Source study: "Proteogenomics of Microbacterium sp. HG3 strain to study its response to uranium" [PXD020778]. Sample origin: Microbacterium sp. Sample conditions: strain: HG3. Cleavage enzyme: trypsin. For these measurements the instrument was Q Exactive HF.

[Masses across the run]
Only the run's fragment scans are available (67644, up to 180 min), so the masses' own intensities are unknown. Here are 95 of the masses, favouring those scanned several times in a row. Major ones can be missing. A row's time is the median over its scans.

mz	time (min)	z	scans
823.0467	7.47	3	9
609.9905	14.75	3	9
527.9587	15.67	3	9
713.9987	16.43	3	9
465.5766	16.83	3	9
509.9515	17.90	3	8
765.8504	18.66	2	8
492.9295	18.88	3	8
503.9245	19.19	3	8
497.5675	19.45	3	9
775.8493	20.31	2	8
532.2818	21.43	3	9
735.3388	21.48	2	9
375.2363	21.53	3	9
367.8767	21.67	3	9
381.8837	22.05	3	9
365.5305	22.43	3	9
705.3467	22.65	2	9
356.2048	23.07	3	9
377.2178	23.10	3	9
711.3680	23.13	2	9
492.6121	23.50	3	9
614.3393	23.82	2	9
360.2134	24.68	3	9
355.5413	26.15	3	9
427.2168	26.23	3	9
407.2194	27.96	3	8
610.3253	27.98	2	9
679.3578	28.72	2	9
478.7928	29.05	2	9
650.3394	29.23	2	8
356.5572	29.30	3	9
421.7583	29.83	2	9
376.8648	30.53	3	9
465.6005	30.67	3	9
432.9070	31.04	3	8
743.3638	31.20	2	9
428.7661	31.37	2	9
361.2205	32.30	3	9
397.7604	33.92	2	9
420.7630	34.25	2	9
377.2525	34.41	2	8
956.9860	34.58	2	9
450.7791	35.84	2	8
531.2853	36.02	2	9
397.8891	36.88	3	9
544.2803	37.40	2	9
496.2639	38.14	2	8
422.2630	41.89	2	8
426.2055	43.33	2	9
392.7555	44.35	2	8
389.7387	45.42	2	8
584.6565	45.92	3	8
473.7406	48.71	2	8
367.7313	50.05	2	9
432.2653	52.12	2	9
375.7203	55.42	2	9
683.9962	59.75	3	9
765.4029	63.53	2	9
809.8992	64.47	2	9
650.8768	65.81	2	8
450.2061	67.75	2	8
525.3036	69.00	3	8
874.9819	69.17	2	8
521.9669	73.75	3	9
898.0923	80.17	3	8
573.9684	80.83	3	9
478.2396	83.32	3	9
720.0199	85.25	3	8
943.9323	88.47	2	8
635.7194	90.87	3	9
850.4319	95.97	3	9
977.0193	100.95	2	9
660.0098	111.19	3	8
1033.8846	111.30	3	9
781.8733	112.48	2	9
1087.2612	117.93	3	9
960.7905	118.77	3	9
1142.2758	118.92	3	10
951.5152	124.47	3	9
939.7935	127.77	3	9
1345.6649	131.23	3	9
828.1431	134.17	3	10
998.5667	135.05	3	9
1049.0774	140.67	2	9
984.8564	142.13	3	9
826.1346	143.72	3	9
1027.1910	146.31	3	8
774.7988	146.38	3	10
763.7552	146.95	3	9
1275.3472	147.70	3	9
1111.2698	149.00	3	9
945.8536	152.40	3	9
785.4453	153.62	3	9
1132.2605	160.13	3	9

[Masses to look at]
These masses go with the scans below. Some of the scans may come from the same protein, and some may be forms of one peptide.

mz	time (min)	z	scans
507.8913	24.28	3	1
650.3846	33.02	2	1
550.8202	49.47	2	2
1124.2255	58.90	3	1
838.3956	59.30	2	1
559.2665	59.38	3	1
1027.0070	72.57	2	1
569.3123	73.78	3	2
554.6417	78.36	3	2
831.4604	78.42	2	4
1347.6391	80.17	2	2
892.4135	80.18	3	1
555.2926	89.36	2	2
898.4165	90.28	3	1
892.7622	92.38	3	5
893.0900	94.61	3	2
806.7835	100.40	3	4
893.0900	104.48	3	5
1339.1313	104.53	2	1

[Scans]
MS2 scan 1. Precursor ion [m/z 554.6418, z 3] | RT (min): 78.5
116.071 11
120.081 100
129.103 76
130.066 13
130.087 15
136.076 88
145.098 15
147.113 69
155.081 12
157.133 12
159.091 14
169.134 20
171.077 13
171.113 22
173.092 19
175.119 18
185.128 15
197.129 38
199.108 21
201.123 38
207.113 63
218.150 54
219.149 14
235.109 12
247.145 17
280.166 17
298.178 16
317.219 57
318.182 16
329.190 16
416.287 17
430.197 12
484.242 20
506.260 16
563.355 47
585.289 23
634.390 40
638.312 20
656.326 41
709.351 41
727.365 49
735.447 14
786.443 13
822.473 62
First choice: TPVTADAALSTAFVVAK, probability 99%
Matched peaks: 120.081 (immonium F), 129.103 (y1-H2O), 130.087 (y1-NH3), 145.098 (internal TA-CO), 147.113 (y1), 155.081 (internal TA-H2O), 157.133 (internal AL-CO), 169.134 (internal PV-CO), 171.113 (a2), 173.092 (internal TA), 185.128 (internal AL), 197.129 (internal PV), 199.108 (b2), 201.123 (y2-NH3), 218.150 (y2), 219.149 (internal FV-CO), 247.145 (internal FV), 280.166 (b3-H2O), 298.178 (b3), 317.219 (y3), 318.182 (internal AFV), 416.287 (y4), 484.242 (internal PVTAD), 563.355 (y5), 585.289 (b6), 634.390 (y6), 638.312 (b7-H2O), 656.326 (b7), 709.351 (b8-H2O), 727.365 (b8), 735.447 (y7), 822.473 (y8)

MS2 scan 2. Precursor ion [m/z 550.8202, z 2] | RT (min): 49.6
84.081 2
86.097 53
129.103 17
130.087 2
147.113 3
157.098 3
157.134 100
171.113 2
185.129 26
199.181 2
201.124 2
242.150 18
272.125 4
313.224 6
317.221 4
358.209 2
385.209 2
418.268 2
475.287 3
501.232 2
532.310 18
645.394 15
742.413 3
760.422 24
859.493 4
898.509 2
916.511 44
First choice: AIGVDIGGTGIK, probability 99%
From: ROK family protein (F6W70_09005, A0AAD3X4Z5, Microbacterium maritypicum)
Matched peaks: 84.081 (immonium K-NH3), 86.097 (immonium L/I), 129.103 (y1-H2O), 130.087 (y1-NH3), 147.113 (y1), 157.098 (internal GV), 157.134 (a2), 171.113 (internal IG), 185.129 (b2), 242.150 (b3), 272.125 (internal GVD), 317.221 (y3), 385.209 (internal IGVD), 418.268 (y4), 475.287 (y5), 532.310 (y6), 645.394 (y7), 742.413 (y8-H2O), 760.422 (y8), 859.493 (y9), 898.509 (y10-H2O), 916.511 (y10)

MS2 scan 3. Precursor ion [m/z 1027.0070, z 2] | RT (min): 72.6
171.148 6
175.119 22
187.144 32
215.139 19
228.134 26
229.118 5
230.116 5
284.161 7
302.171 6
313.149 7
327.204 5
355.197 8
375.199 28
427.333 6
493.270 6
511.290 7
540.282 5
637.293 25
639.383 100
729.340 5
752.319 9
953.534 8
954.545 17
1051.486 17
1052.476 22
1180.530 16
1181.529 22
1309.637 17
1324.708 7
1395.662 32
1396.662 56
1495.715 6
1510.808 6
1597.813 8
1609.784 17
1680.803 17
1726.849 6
First choice: TLSAANVSKEWIDFDAER via the M+1 peak, probability 98%
From: ROK family protein (F6W70_09005, A0AAD3X4Z5, Microbacterium maritypicum)
Matched peaks: 175.119 (y1), 187.144 (a2), 215.139 (b2), 230.116 (internal SAA), 284.161 (b3-H2O), 302.171 (b3), 355.197 (b4-H2O), 375.199 (y3), 540.282 (b6-H2O), 637.293 (y5), 752.319 (y6), 1051.486 (y8), 1180.530 (y9), 1181.529 (y9 isotope), 1395.662 (y11), 1396.662 (y11 isotope)

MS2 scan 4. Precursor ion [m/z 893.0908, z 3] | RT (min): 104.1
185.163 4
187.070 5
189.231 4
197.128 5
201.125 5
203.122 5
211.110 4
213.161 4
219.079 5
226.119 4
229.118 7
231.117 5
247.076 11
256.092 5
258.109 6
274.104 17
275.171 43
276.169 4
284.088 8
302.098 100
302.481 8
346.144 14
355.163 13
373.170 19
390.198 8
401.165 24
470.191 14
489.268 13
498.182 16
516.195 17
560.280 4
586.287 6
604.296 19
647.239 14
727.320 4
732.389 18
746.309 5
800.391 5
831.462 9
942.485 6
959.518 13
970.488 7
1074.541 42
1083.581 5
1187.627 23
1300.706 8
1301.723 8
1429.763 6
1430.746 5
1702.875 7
First choice: N(deam)GEVDMVETGSQELIDQVKDVDGAK, probability 98%
Matched peaks: 187.070 (internal GE), 201.125 (y2-NH3), 203.122 (internal MV-CO), 211.110 (internal EV-H2O), 219.079 (internal DM-CO), 229.118 (internal EV), 231.117 (internal MV), 247.076 (internal DM), 258.109 (internal QE), 274.104 (a3), 275.171 (y3), 284.088 (b3-H2O), 302.098 (b3), 346.144 (internal VDM), 373.170 (y4-NH3), 390.198 (y4), 401.165 (b4), 489.268 (y5), 498.182 (b5-H2O), 516.195 (b5), 586.287 (y6-H2O), 604.296 (y6), 647.239 (b6), 732.389 (y7), 746.309 (b7), 831.462 (y8), 942.485 (y9-NH3), 959.518 (y9), 1074.541 (y10), 1187.627 (y11), 1300.706 (y12), 1429.763 (y13)

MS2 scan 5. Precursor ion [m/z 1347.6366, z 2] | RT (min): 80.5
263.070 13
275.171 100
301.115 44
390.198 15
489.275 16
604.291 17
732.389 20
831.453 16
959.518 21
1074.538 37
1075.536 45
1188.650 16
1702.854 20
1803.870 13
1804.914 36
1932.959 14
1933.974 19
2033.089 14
First choice: NGEVDM(ox)VETGSQELIDQVKDVDGAK via the M+2 peak, probability 45% or NGEVDM(ox)VETGSQ(deam)ELIDQVKDVDGAK via the M+1 peak, probability 40%
Matched peaks, assuming the first: 263.070 (internal DM(ox)), 275.171 (y3), 301.115 (b3), 390.198 (y4), 489.275 (y5), 604.291 (y6), 732.389 (y7), 831.453 (y8), 959.518 (y9), 1074.538 (y10), 1075.536 (y10 isotope)

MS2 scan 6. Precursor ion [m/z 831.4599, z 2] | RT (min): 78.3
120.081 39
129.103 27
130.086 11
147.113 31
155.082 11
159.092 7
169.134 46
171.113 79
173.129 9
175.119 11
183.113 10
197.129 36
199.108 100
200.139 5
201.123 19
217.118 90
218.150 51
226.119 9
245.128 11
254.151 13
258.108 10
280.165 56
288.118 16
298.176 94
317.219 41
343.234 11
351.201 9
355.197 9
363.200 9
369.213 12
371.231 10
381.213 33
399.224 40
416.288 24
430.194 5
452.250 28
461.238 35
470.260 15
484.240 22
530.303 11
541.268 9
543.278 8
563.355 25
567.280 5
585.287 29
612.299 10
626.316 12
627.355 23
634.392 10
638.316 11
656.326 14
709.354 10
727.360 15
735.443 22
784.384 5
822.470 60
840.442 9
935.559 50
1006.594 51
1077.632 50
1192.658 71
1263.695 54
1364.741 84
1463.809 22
Same neutral mass as scan 1, at another charge and at about the same time. The peaks in common include that scan's y1, y2, y3, y4, y5, y6, y7 and y8.
First choice: TPVTADAALSTAFVVAK, probability 99%
Matched peaks: 120.081 (immonium F), 129.103 (y1-H2O), 130.086 (y1-NH3), 147.113 (y1), 169.134 (internal PV-CO), 171.113 (a2), 197.129 (internal PV), 199.108 (b2), 200.139 (y2-H2O), 201.123 (y2-NH3), 218.150 (y2), 258.108 (internal ADA), 280.165 (b3-H2O), 288.118 (internal TAD), 298.176 (b3), 317.219 (y3), 369.213 (internal PVTA), 371.231 (a4), 381.213 (b4-H2O), 399.224 (b4), 416.288 (y4), 452.250 (b5-H2O), 470.260 (b5), 484.240 (internal PVTAD), 563.355 (y5), 567.280 (b6-H2O), 585.287 (b6), 634.392 (y6), 638.316 (b7-H2O), 656.326 (b7), 709.354 (b8-H2O), 727.360 (b8), 735.443 (y7), 822.470 (y8), 840.442 (b9), 935.559 (y9), 1006.594 (y10), 1077.632 (y11), 1192.658 (y12), 1263.695 (y13), 1364.741 (y14), 1463.809 (y15)

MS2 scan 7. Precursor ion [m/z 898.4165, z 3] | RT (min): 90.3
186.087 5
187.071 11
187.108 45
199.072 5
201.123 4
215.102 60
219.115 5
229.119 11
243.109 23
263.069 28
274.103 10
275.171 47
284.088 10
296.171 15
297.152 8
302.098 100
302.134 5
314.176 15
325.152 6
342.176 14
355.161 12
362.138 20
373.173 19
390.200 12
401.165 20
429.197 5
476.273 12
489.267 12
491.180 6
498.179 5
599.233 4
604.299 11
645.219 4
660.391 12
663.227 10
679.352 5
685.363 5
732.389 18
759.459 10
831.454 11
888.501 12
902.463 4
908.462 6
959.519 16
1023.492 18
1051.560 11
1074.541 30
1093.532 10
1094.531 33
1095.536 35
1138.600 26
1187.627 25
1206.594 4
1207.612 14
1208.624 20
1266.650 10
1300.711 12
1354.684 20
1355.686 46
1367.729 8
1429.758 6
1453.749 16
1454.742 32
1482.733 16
Compared with scan 4, this peptide measures about 15.98 Da heavier. The peaks in common include that scan's y6, y7, y8, y9, y10, y11, y12 and y13. Moved by the same mass: scan 4's b6 to 663.227.
First choice: N(deam)GEVDM(ox)VETGSQELIDQVKDVDGAK, probability 98%
Matched peaks: 201.123 (y2-NH3), 274.103 (a3), 275.171 (y3), 284.088 (b3-H2O), 302.098 (b3), 362.138 (internal VDM(ox)), 373.173 (y4-NH3), 390.200 (y4), 401.165 (b4), 489.267 (y5), 491.180 (internal EVDM(ox)), 498.179 (b5-H2O), 599.233 (b6-CH4SO), 604.299 (y6), 645.219 (b6-H2O), 663.227 (b6), 732.389 (y7), 831.454 (y8), 959.519 (y9), 1074.541 (y10), 1187.627 (y11), 1300.711 (y12), 1429.758 (y13)

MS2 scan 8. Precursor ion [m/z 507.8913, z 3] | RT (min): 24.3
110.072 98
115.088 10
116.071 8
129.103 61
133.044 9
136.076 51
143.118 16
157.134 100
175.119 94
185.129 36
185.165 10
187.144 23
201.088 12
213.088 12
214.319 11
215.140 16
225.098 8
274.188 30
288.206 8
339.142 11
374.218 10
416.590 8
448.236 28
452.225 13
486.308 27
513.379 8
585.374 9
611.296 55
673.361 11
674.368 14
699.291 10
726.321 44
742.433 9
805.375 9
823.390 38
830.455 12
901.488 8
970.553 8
First choice: GGSHLC(cam)SPDYC(cam)LR, probability 99%
From: Formylglycine-generating enzyme family protein (PWF71_14525, A0AAJ6AT12, Microbacterium maritypicum)
Matched peaks: 110.072 (immonium H), 133.044 (immonium C(cam)), 136.076 (immonium Y), 175.119 (y1), 213.088 (internal PD), 225.098 (internal SH), 288.206 (y2), 339.142 (b4), 448.236 (y3), 452.225 (b5), 611.296 (y4), 699.291 (b7), 726.321 (y5), 805.375 (y6-H2O), 823.390 (y6)

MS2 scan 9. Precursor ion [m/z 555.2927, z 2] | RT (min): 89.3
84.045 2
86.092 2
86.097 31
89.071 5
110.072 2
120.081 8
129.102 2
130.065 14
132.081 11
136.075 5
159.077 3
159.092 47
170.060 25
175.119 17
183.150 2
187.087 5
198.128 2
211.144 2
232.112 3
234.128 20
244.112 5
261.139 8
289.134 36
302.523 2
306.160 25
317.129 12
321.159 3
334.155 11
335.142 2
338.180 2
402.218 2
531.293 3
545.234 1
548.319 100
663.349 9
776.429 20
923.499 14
First choice: WFLDPIYR, probability 99%
From: Beta-glucosidase (F6W70_11570, A0AAD3X0G4, Microbacterium maritypicum)
Matched peaks: 86.097 (immonium L/I), 120.081 (immonium F), 136.075 (immonium Y), 159.092 (immonium W), 175.119 (y1), 183.150 (internal PI-CO), 211.144 (internal PI), 306.160 (a2), 321.159 (y2-NH3), 334.155 (b2), 338.180 (y2), 531.293 (y4-NH3), 548.319 (y4), 663.349 (y5), 776.429 (y6), 923.499 (y7)

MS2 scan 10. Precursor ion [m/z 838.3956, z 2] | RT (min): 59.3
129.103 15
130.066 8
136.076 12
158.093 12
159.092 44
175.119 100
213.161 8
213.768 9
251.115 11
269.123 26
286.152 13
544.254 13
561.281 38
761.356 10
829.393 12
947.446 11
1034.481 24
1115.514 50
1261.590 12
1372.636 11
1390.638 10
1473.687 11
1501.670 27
First choice: ERENLSWAEWAER, probability 99%
From: ROK family protein (F6W70_09005, A0AAD3X4Z5, Microbacterium maritypicum)
Matched peaks: 158.093 (y1-NH3), 159.092 (immonium W), 175.119 (y1), 269.123 (b2-NH3), 286.152 (b2), 544.254 (y4-NH3), 561.281 (y4), 761.356 (y6), 829.393 (parent-H2O++), 947.446 (y7), 1034.481 (y8), 1115.514 (b9), 1261.590 (y10), 1372.636 (b11), 1390.638 (y11), 1473.687 (a12), 1501.670 (b12)

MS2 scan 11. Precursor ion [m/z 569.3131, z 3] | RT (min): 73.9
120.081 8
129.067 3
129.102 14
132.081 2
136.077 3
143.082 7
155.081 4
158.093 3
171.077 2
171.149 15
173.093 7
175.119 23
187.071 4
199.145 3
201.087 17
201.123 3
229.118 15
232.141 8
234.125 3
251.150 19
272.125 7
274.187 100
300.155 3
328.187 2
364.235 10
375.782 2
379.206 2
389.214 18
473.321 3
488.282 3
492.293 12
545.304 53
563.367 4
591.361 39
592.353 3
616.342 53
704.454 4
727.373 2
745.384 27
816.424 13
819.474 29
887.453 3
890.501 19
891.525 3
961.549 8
First choice: LHLGAVLDAAEAGVDVR, probability 99%
From: Beta-glucosidase (F6W70_11570, A0AAD3X0G4, Microbacterium maritypicum)
Matched peaks: 129.067 (internal GA), 143.082 (internal AA), 158.093 (y1-NH3), 173.093 (internal AE-CO), 175.119 (y1), 187.071 (internal DA), 201.087 (internal AE), 201.123 (internal LD-CO), 229.118 (internal LD), 251.150 (b2), 272.125 (internal AAE), 274.187 (y2), 300.155 (internal LDA), 328.187 (internal VLD), 364.235 (b3), 379.206 (internal HLGA), 389.214 (y3), 488.282 (y4), 492.293 (b5), 545.304 (y5), 563.367 (a6), 591.361 (b6), 616.342 (y6), 727.373 (y7-H2O), 745.384 (y7), 816.424 (y8), 819.474 (b8), 887.453 (y9), 890.501 (b9), 961.549 (b10)

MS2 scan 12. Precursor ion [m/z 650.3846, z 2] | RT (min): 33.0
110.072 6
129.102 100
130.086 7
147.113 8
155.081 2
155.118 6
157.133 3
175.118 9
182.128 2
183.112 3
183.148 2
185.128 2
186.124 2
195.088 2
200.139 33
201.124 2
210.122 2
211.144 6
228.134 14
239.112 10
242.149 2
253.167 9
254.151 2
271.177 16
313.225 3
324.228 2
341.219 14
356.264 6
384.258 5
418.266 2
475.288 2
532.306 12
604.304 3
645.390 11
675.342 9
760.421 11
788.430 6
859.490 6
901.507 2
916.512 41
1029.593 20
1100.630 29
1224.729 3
Relative to scan 2, this peptide measures about 199.13 Da heavier. Recurring here: scan 2's y1, y4, y5, y6, y7, y8, y9 and y10. Moved by the same mass: that scan's b2 to 384.258 (b4 here).
First choice: AKAIGVDIGGTGIK, probability 99%
From: ROK family protein (F6W70_09005, A0AAD3X4Z5, Microbacterium maritypicum)
Matched peaks: 129.102 (y1-H2O), 130.086 (y1-NH3), 147.113 (y1), 157.133 (internal AI-CO), 182.128 (b2-H2O), 183.112 (b2-NH3), 185.128 (internal AI), 200.139 (b2), 228.134 (internal IGG), 242.149 (internal AIG), 253.167 (b3-H2O), 254.151 (b3-NH3), 271.177 (b3), 313.225 (internal KAI), 341.219 (internal AIGV), 356.264 (a4), 384.258 (b4), 418.266 (y4), 475.288 (y5), 532.306 (y6), 645.390 (y7), 760.421 (y8), 859.490 (y9), 916.512 (y10), 1029.593 (y11), 1100.630 (y12)
Likely also present: THTTGKVPLLLIAGEKDR/3 at m/z 650.38, with 175.118 (y1), 239.112 (b2), 604.304 (y5), 675.342 (y6), 788.430 (y7), 901.507 (y8), 1224.729 (y11)

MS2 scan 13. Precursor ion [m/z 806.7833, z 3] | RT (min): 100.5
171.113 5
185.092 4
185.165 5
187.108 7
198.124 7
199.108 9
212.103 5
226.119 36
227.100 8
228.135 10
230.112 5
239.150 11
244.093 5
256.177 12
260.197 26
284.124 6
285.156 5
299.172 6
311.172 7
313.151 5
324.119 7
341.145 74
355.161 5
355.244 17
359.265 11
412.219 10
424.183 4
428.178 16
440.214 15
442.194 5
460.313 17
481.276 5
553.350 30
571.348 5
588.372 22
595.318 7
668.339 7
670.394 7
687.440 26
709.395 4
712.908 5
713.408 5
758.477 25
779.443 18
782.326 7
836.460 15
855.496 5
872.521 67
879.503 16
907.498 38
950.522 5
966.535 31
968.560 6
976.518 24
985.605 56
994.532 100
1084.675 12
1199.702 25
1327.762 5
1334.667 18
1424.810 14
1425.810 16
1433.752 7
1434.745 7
First choice: VRVPTPEGASPQDVLNAVQTVLK, probability 99%
From: ROK family protein (F6W70_09005, A0AAD3X4Z5, Microbacterium maritypicum)
Matched peaks: 171.113 (internal AV), 185.092 (internal SP), 198.124 (internal PQ-CO), 199.108 (internal PT), 212.103 (internal QT-H2O), 226.119 (internal PQ), 227.100 (internal PE), 228.135 (internal LN), 230.112 (internal QT), 239.150 (b2-NH3), 244.093 (internal QD), 256.177 (b2), 260.197 (y2), 284.124 (internal PEG), 285.156 (internal NAV), 299.172 (internal LNA), 313.151 (internal SPQ), 341.145 (internal PQD), 355.161 (internal PEGA), 355.244 (b3), 359.265 (y3), 428.178 (internal SPQD), 440.214 (internal PQDV), 442.194 (internal PEGAS), 460.313 (y4), 553.350 (b5), 571.348 (y5-NH3), 588.372 (y5), 687.440 (y6), 712.908 (y13++), 713.408 (y13++ isotope), 758.477 (y7), 779.443 (b7), 836.460 (b8), 855.496 (y8-NH3), 872.521 (y8), 879.503 (a9), 907.498 (b9), 966.535 (a10), 976.518 (b10-H2O), 985.605 (y9), 994.532 (b10), 1084.675 (y10), 1199.702 (y11), 1327.762 (y12), 1334.667 (b13), 1424.810 (y13), 1425.810 (y13 isotope), 1433.752 (b14), 1434.745 (b14 isotope)

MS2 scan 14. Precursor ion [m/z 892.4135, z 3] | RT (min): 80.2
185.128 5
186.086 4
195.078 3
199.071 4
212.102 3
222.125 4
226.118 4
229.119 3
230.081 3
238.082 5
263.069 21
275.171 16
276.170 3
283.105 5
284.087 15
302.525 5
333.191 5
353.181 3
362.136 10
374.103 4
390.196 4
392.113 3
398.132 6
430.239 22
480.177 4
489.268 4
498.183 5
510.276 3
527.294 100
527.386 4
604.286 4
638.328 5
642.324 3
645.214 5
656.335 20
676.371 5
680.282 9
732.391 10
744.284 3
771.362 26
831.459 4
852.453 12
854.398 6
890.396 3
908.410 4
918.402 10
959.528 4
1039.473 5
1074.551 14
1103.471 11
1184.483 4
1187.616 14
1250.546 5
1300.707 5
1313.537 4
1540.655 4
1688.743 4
Against scan 7, this peptide measures about 18.01 Da lighter. The peaks in common include scan 7's y5, y6, y7, y8, y9, y10, y11 and y12. Shifted by that mass: scan 7's b3 to 284.087, b6 to 645.214.
First choice: N(-nh3)GEVDM(ox)VETGSQELIDQVKDVDGAK, probability 70% or another sequence or form, probability 30%
Matched peaks: 275.171 (y3), 284.087 (b3), 362.136 (internal VDM(ox)), 390.196 (y4), 480.177 (b5-H2O), 489.268 (y5), 498.183 (b5), 604.286 (y6), 645.214 (b6), 732.391 (y7), 744.284 (b7), 831.459 (y8), 959.528 (y9), 1074.551 (y10), 1187.616 (y11), 1300.707 (y12)

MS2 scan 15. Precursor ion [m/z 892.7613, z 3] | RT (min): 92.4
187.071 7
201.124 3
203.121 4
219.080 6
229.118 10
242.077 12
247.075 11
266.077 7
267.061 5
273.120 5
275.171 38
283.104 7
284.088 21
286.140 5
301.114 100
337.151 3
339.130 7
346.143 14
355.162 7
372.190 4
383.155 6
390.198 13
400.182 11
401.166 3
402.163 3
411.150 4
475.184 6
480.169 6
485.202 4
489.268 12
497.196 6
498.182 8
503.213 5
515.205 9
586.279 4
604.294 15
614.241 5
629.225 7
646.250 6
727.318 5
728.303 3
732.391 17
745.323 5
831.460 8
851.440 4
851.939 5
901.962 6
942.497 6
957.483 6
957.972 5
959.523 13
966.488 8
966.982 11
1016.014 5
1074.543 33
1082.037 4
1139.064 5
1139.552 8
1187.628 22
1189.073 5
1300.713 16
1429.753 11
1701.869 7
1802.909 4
Relative to scan 4, the neutral mass is about 0.99 Da lighter. Recurring here: scan 4's y6, y7, y8, y9, y10, y11, y12 and y13. Shifted by that mass: that scan's b3 to 301.114, b4 to 400.182, b5 to 515.205, b6 to 646.250, b7 to 745.323.
First choice: NGEVDMVETGSQELIDQVKDVDGAK, probability 99%
Matched peaks: 187.071 (internal GE), 201.124 (y2-NH3), 219.080 (internal DM-CO), 229.118 (internal EV), 247.075 (internal DM), 273.120 (a3), 275.171 (y3), 283.104 (b3-H2O), 284.088 (b3-NH3), 286.140 (internal GEV), 301.114 (b3), 346.143 (internal VDM), 372.190 (y4-H2O), 383.155 (b4-NH3), 390.198 (y4), 400.182 (b4), 401.166 (internal GEVD), 402.163 (internal GSQE), 475.184 (internal EVDM), 489.268 (y5), 497.196 (b5-H2O), 498.182 (b5-NH3), 515.205 (b5), 586.279 (y6-H2O), 604.294 (y6), 629.225 (b6-NH3), 646.250 (b6), 727.318 (b7-H2O), 732.391 (y7), 745.323 (b7), 831.460 (y8), 851.440 (y16++), 851.939 (y16++ isotope), 901.962 (y17++), 942.497 (y9-NH3), 957.483 (y18-H2O++), 957.972 (y18-NH3++), 959.523 (y9), 966.488 (y18++), 966.982 (y18++ isotope), 1016.014 (y19++), 1074.543 (y10), 1139.064 (y21++), 1187.628 (y11), 1300.713 (y12), 1429.753 (y13), 1701.869 (y16), 1802.909 (y17)

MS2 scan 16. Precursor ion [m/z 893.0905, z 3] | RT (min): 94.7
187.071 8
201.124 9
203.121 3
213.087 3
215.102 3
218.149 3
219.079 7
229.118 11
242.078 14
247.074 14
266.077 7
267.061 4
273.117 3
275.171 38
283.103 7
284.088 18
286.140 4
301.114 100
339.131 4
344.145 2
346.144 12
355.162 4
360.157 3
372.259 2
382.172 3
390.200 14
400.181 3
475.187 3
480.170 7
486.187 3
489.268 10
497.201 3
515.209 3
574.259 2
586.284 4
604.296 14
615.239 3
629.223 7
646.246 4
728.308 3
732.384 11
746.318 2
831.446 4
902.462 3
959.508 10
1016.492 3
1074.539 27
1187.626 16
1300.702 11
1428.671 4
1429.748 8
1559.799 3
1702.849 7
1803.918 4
Same precursor as scan 4, but 9 min earlier. A modification may sit on another residue here, which would move the fragments between the two sites. The peaks in common include that scan's y6, y7, y8, y9, y10, y11, y12 and y13.
First choice: NGEVDMVETGSQ(deam)ELIDQVKDVDGAK, probability 90%
Matched peaks: 187.071 (internal GE), 201.124 (y2-NH3), 215.102 (internal VD), 218.149 (y2), 219.079 (internal DM-CO), 229.118 (internal EV), 247.074 (internal DM), 273.117 (a3), 275.171 (y3), 283.103 (b3-H2O), 284.088 (b3-NH3), 286.140 (internal GEV), 301.114 (b3), 344.145 (internal EVD), 346.144 (internal VDM), 360.157 (internal MVE), 382.172 (b4-H2O), 390.200 (y4), 400.181 (b4), 475.187 (internal EVDM), 489.268 (y5), 497.201 (b5-H2O), 515.209 (b5), 586.284 (y6-H2O), 604.296 (y6), 629.223 (b6-NH3), 646.246 (b6), 732.384 (y7), 831.446 (y8), 902.462 (y17++), 959.508 (y9), 1016.492 (y19++), 1074.539 (y10), 1187.626 (y11), 1300.702 (y12), 1429.748 (y13), 1702.849 (y16), 1803.918 (y17)

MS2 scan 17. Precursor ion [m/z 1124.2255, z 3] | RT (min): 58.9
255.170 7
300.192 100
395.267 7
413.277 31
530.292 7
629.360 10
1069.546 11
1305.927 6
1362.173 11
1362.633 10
First choice: TVVLYAPTWEGDRPSAHYGSIASHGESLVNR via the M+1 peak, probability 50% or TVVLYAPTWEGDRPSAHYGSIASHGETLVTR, probability 10% or another sequence or form, probability 40%
Matched peaks, assuming the first: 300.192 (b3), 395.267 (b4-H2O), 413.277 (b4), 629.360 (b6-H2O), 1069.546 (y10), 1362.173 (y25++)

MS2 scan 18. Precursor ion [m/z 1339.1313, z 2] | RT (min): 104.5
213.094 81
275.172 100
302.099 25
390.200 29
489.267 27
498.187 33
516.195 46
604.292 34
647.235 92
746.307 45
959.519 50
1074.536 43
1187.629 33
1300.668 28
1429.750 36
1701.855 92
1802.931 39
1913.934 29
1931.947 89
The same neutral mass as scan 16, in a different charge state, but 10 min later. A modification may sit on another residue here, which would move the fragments between the two sites. The peaks in common include that scan's y3, y4, y5, y6, y9, y10, y11 and y13.
First choice: N(deam)GEVDMVETGSQELIDQVKDVDGAK, probability 98%
Matched peaks: 275.172 (y3), 302.099 (b3), 390.200 (y4), 489.267 (y5), 498.187 (b5-H2O), 516.195 (b5), 604.292 (y6), 647.235 (b6), 746.307 (b7), 959.519 (y9), 1074.536 (y10), 1187.629 (y11), 1429.750 (y13), 1701.855 (y16), 1802.931 (y17), 1913.934 (y18-H2O), 1931.947 (y18)

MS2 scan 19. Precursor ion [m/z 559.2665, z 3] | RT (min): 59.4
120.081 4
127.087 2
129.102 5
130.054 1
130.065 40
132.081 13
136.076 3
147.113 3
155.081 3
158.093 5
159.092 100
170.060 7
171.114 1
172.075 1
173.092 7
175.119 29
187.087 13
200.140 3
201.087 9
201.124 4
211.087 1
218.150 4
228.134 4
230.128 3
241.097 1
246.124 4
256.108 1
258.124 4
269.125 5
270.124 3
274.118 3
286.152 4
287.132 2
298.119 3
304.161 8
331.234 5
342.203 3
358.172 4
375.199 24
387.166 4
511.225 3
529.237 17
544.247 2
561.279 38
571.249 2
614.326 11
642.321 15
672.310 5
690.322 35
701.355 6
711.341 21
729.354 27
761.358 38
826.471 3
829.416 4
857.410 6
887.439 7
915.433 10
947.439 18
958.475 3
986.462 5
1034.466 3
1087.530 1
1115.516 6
Same neutral mass as scan 10, at another charge and at about the same time. Shared peaks include scan 10's b2, b9, y1, y4, y6, y7 and y8.
First choice: ERENLSWAEWAER, probability 99%
From: ROK family protein (F6W70_09005, A0AAD3X4Z5, Microbacterium maritypicum)
Matched peaks: 158.093 (y1-NH3), 159.092 (immonium W), 173.092 (internal AE-CO), 175.119 (y1), 200.140 (internal NL-CO), 201.087 (internal AE), 201.124 (internal LS), 228.134 (internal NL), 230.128 (internal WA-CO), 246.124 (internal SW-CO), 256.108 (internal SW-H2O), 258.124 (internal WA), 269.125 (b2-NH3), 274.118 (internal SW), 286.152 (b2), 287.132 (y2-NH3), 304.161 (y2), 358.172 (y3-NH3), 375.199 (y3), 387.166 (internal WAE), 511.225 (b4-H2O), 529.237 (b4), 544.247 (y4-NH3), 561.279 (y4), 614.326 (a5), 642.321 (b5), 672.310 (y5-H2O), 690.322 (y5), 701.355 (a6), 711.341 (b6-H2O), 729.354 (b6), 761.358 (y6), 887.439 (a7), 915.433 (b7), 947.439 (y7), 958.475 (a8), 986.462 (b8), 1034.466 (y8), 1115.516 (b9)

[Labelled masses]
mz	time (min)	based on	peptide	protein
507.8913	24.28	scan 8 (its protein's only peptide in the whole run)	GGSHLC(cam)SPDYC(cam)LR	Formylglycine-generating enzyme family protein (A0AAJ6AT12) (rests on one peptide)
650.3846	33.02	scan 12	AKAIGVDIGGTGIK	ROK family protein (A0AAD3X4Z5)
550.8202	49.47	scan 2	AIGVDIGGTGIK	ROK family protein (A0AAD3X4Z5)
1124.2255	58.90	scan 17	TVVLYAPTWEGDRPSAHYGSIASHGESLVNR via the M+1 peak (only a guess)	-
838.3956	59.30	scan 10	ERENLSWAEWAER	ROK family protein (A0AAD3X4Z5)
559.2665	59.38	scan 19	ERENLSWAEWAER	ROK family protein (A0AAD3X4Z5)
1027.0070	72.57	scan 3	TLSAANVSKEWIDFDAER via the M+1 peak	ROK family protein (A0AAD3X4Z5)
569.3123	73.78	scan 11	LHLGAVLDAAEAGVDVR	Beta-glucosidase (A0AAD3X0G4)
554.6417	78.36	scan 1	TPVTADAALSTAFVVAK	-
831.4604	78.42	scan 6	TPVTADAALSTAFVVAK	-
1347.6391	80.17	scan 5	NGEVDM(ox)VETGSQELIDQVKDVDGAK via the M+2 peak (uncertain)	-
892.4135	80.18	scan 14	N(-nh3)GEVDM(ox)VETGSQELIDQVKDVDGAK (uncertain)	-
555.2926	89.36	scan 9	WFLDPIYR	Beta-glucosidase (A0AAD3X0G4)
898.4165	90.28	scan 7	N(deam)GEVDM(ox)VETGSQELIDQVKDVDGAK	-
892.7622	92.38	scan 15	NGEVDMVETGSQELIDQVKDVDGAK	-
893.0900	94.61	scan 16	NGEVDMVETGSQ(deam)ELIDQVKDVDGAK	-
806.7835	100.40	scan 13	VRVPTPEGASPQDVLNAVQTVLK	ROK family protein (A0AAD3X4Z5)
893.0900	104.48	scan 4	N(deam)GEVDMVETGSQELIDQVKDVDGAK	-
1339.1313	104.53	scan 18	N(deam)GEVDMVETGSQELIDQVKDVDGAK	-

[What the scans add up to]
- Scans 2, 3, 10, 12, 13 and 19: 5 peptides of ROK family protein (F6W70_09005, A0AAD3X4Z5, Microbacterium maritypicum). These scans cover residues 2-15, 31-53, 77-94 and 176-188 of its 248 residues.
- Scans 9 and 11: 2 peptides of Beta-glucosidase (F6W70_11570, A0AAD3X0G4, Microbacterium maritypicum). These scans cover residues 251-258 and 412-428 of its 479 residues.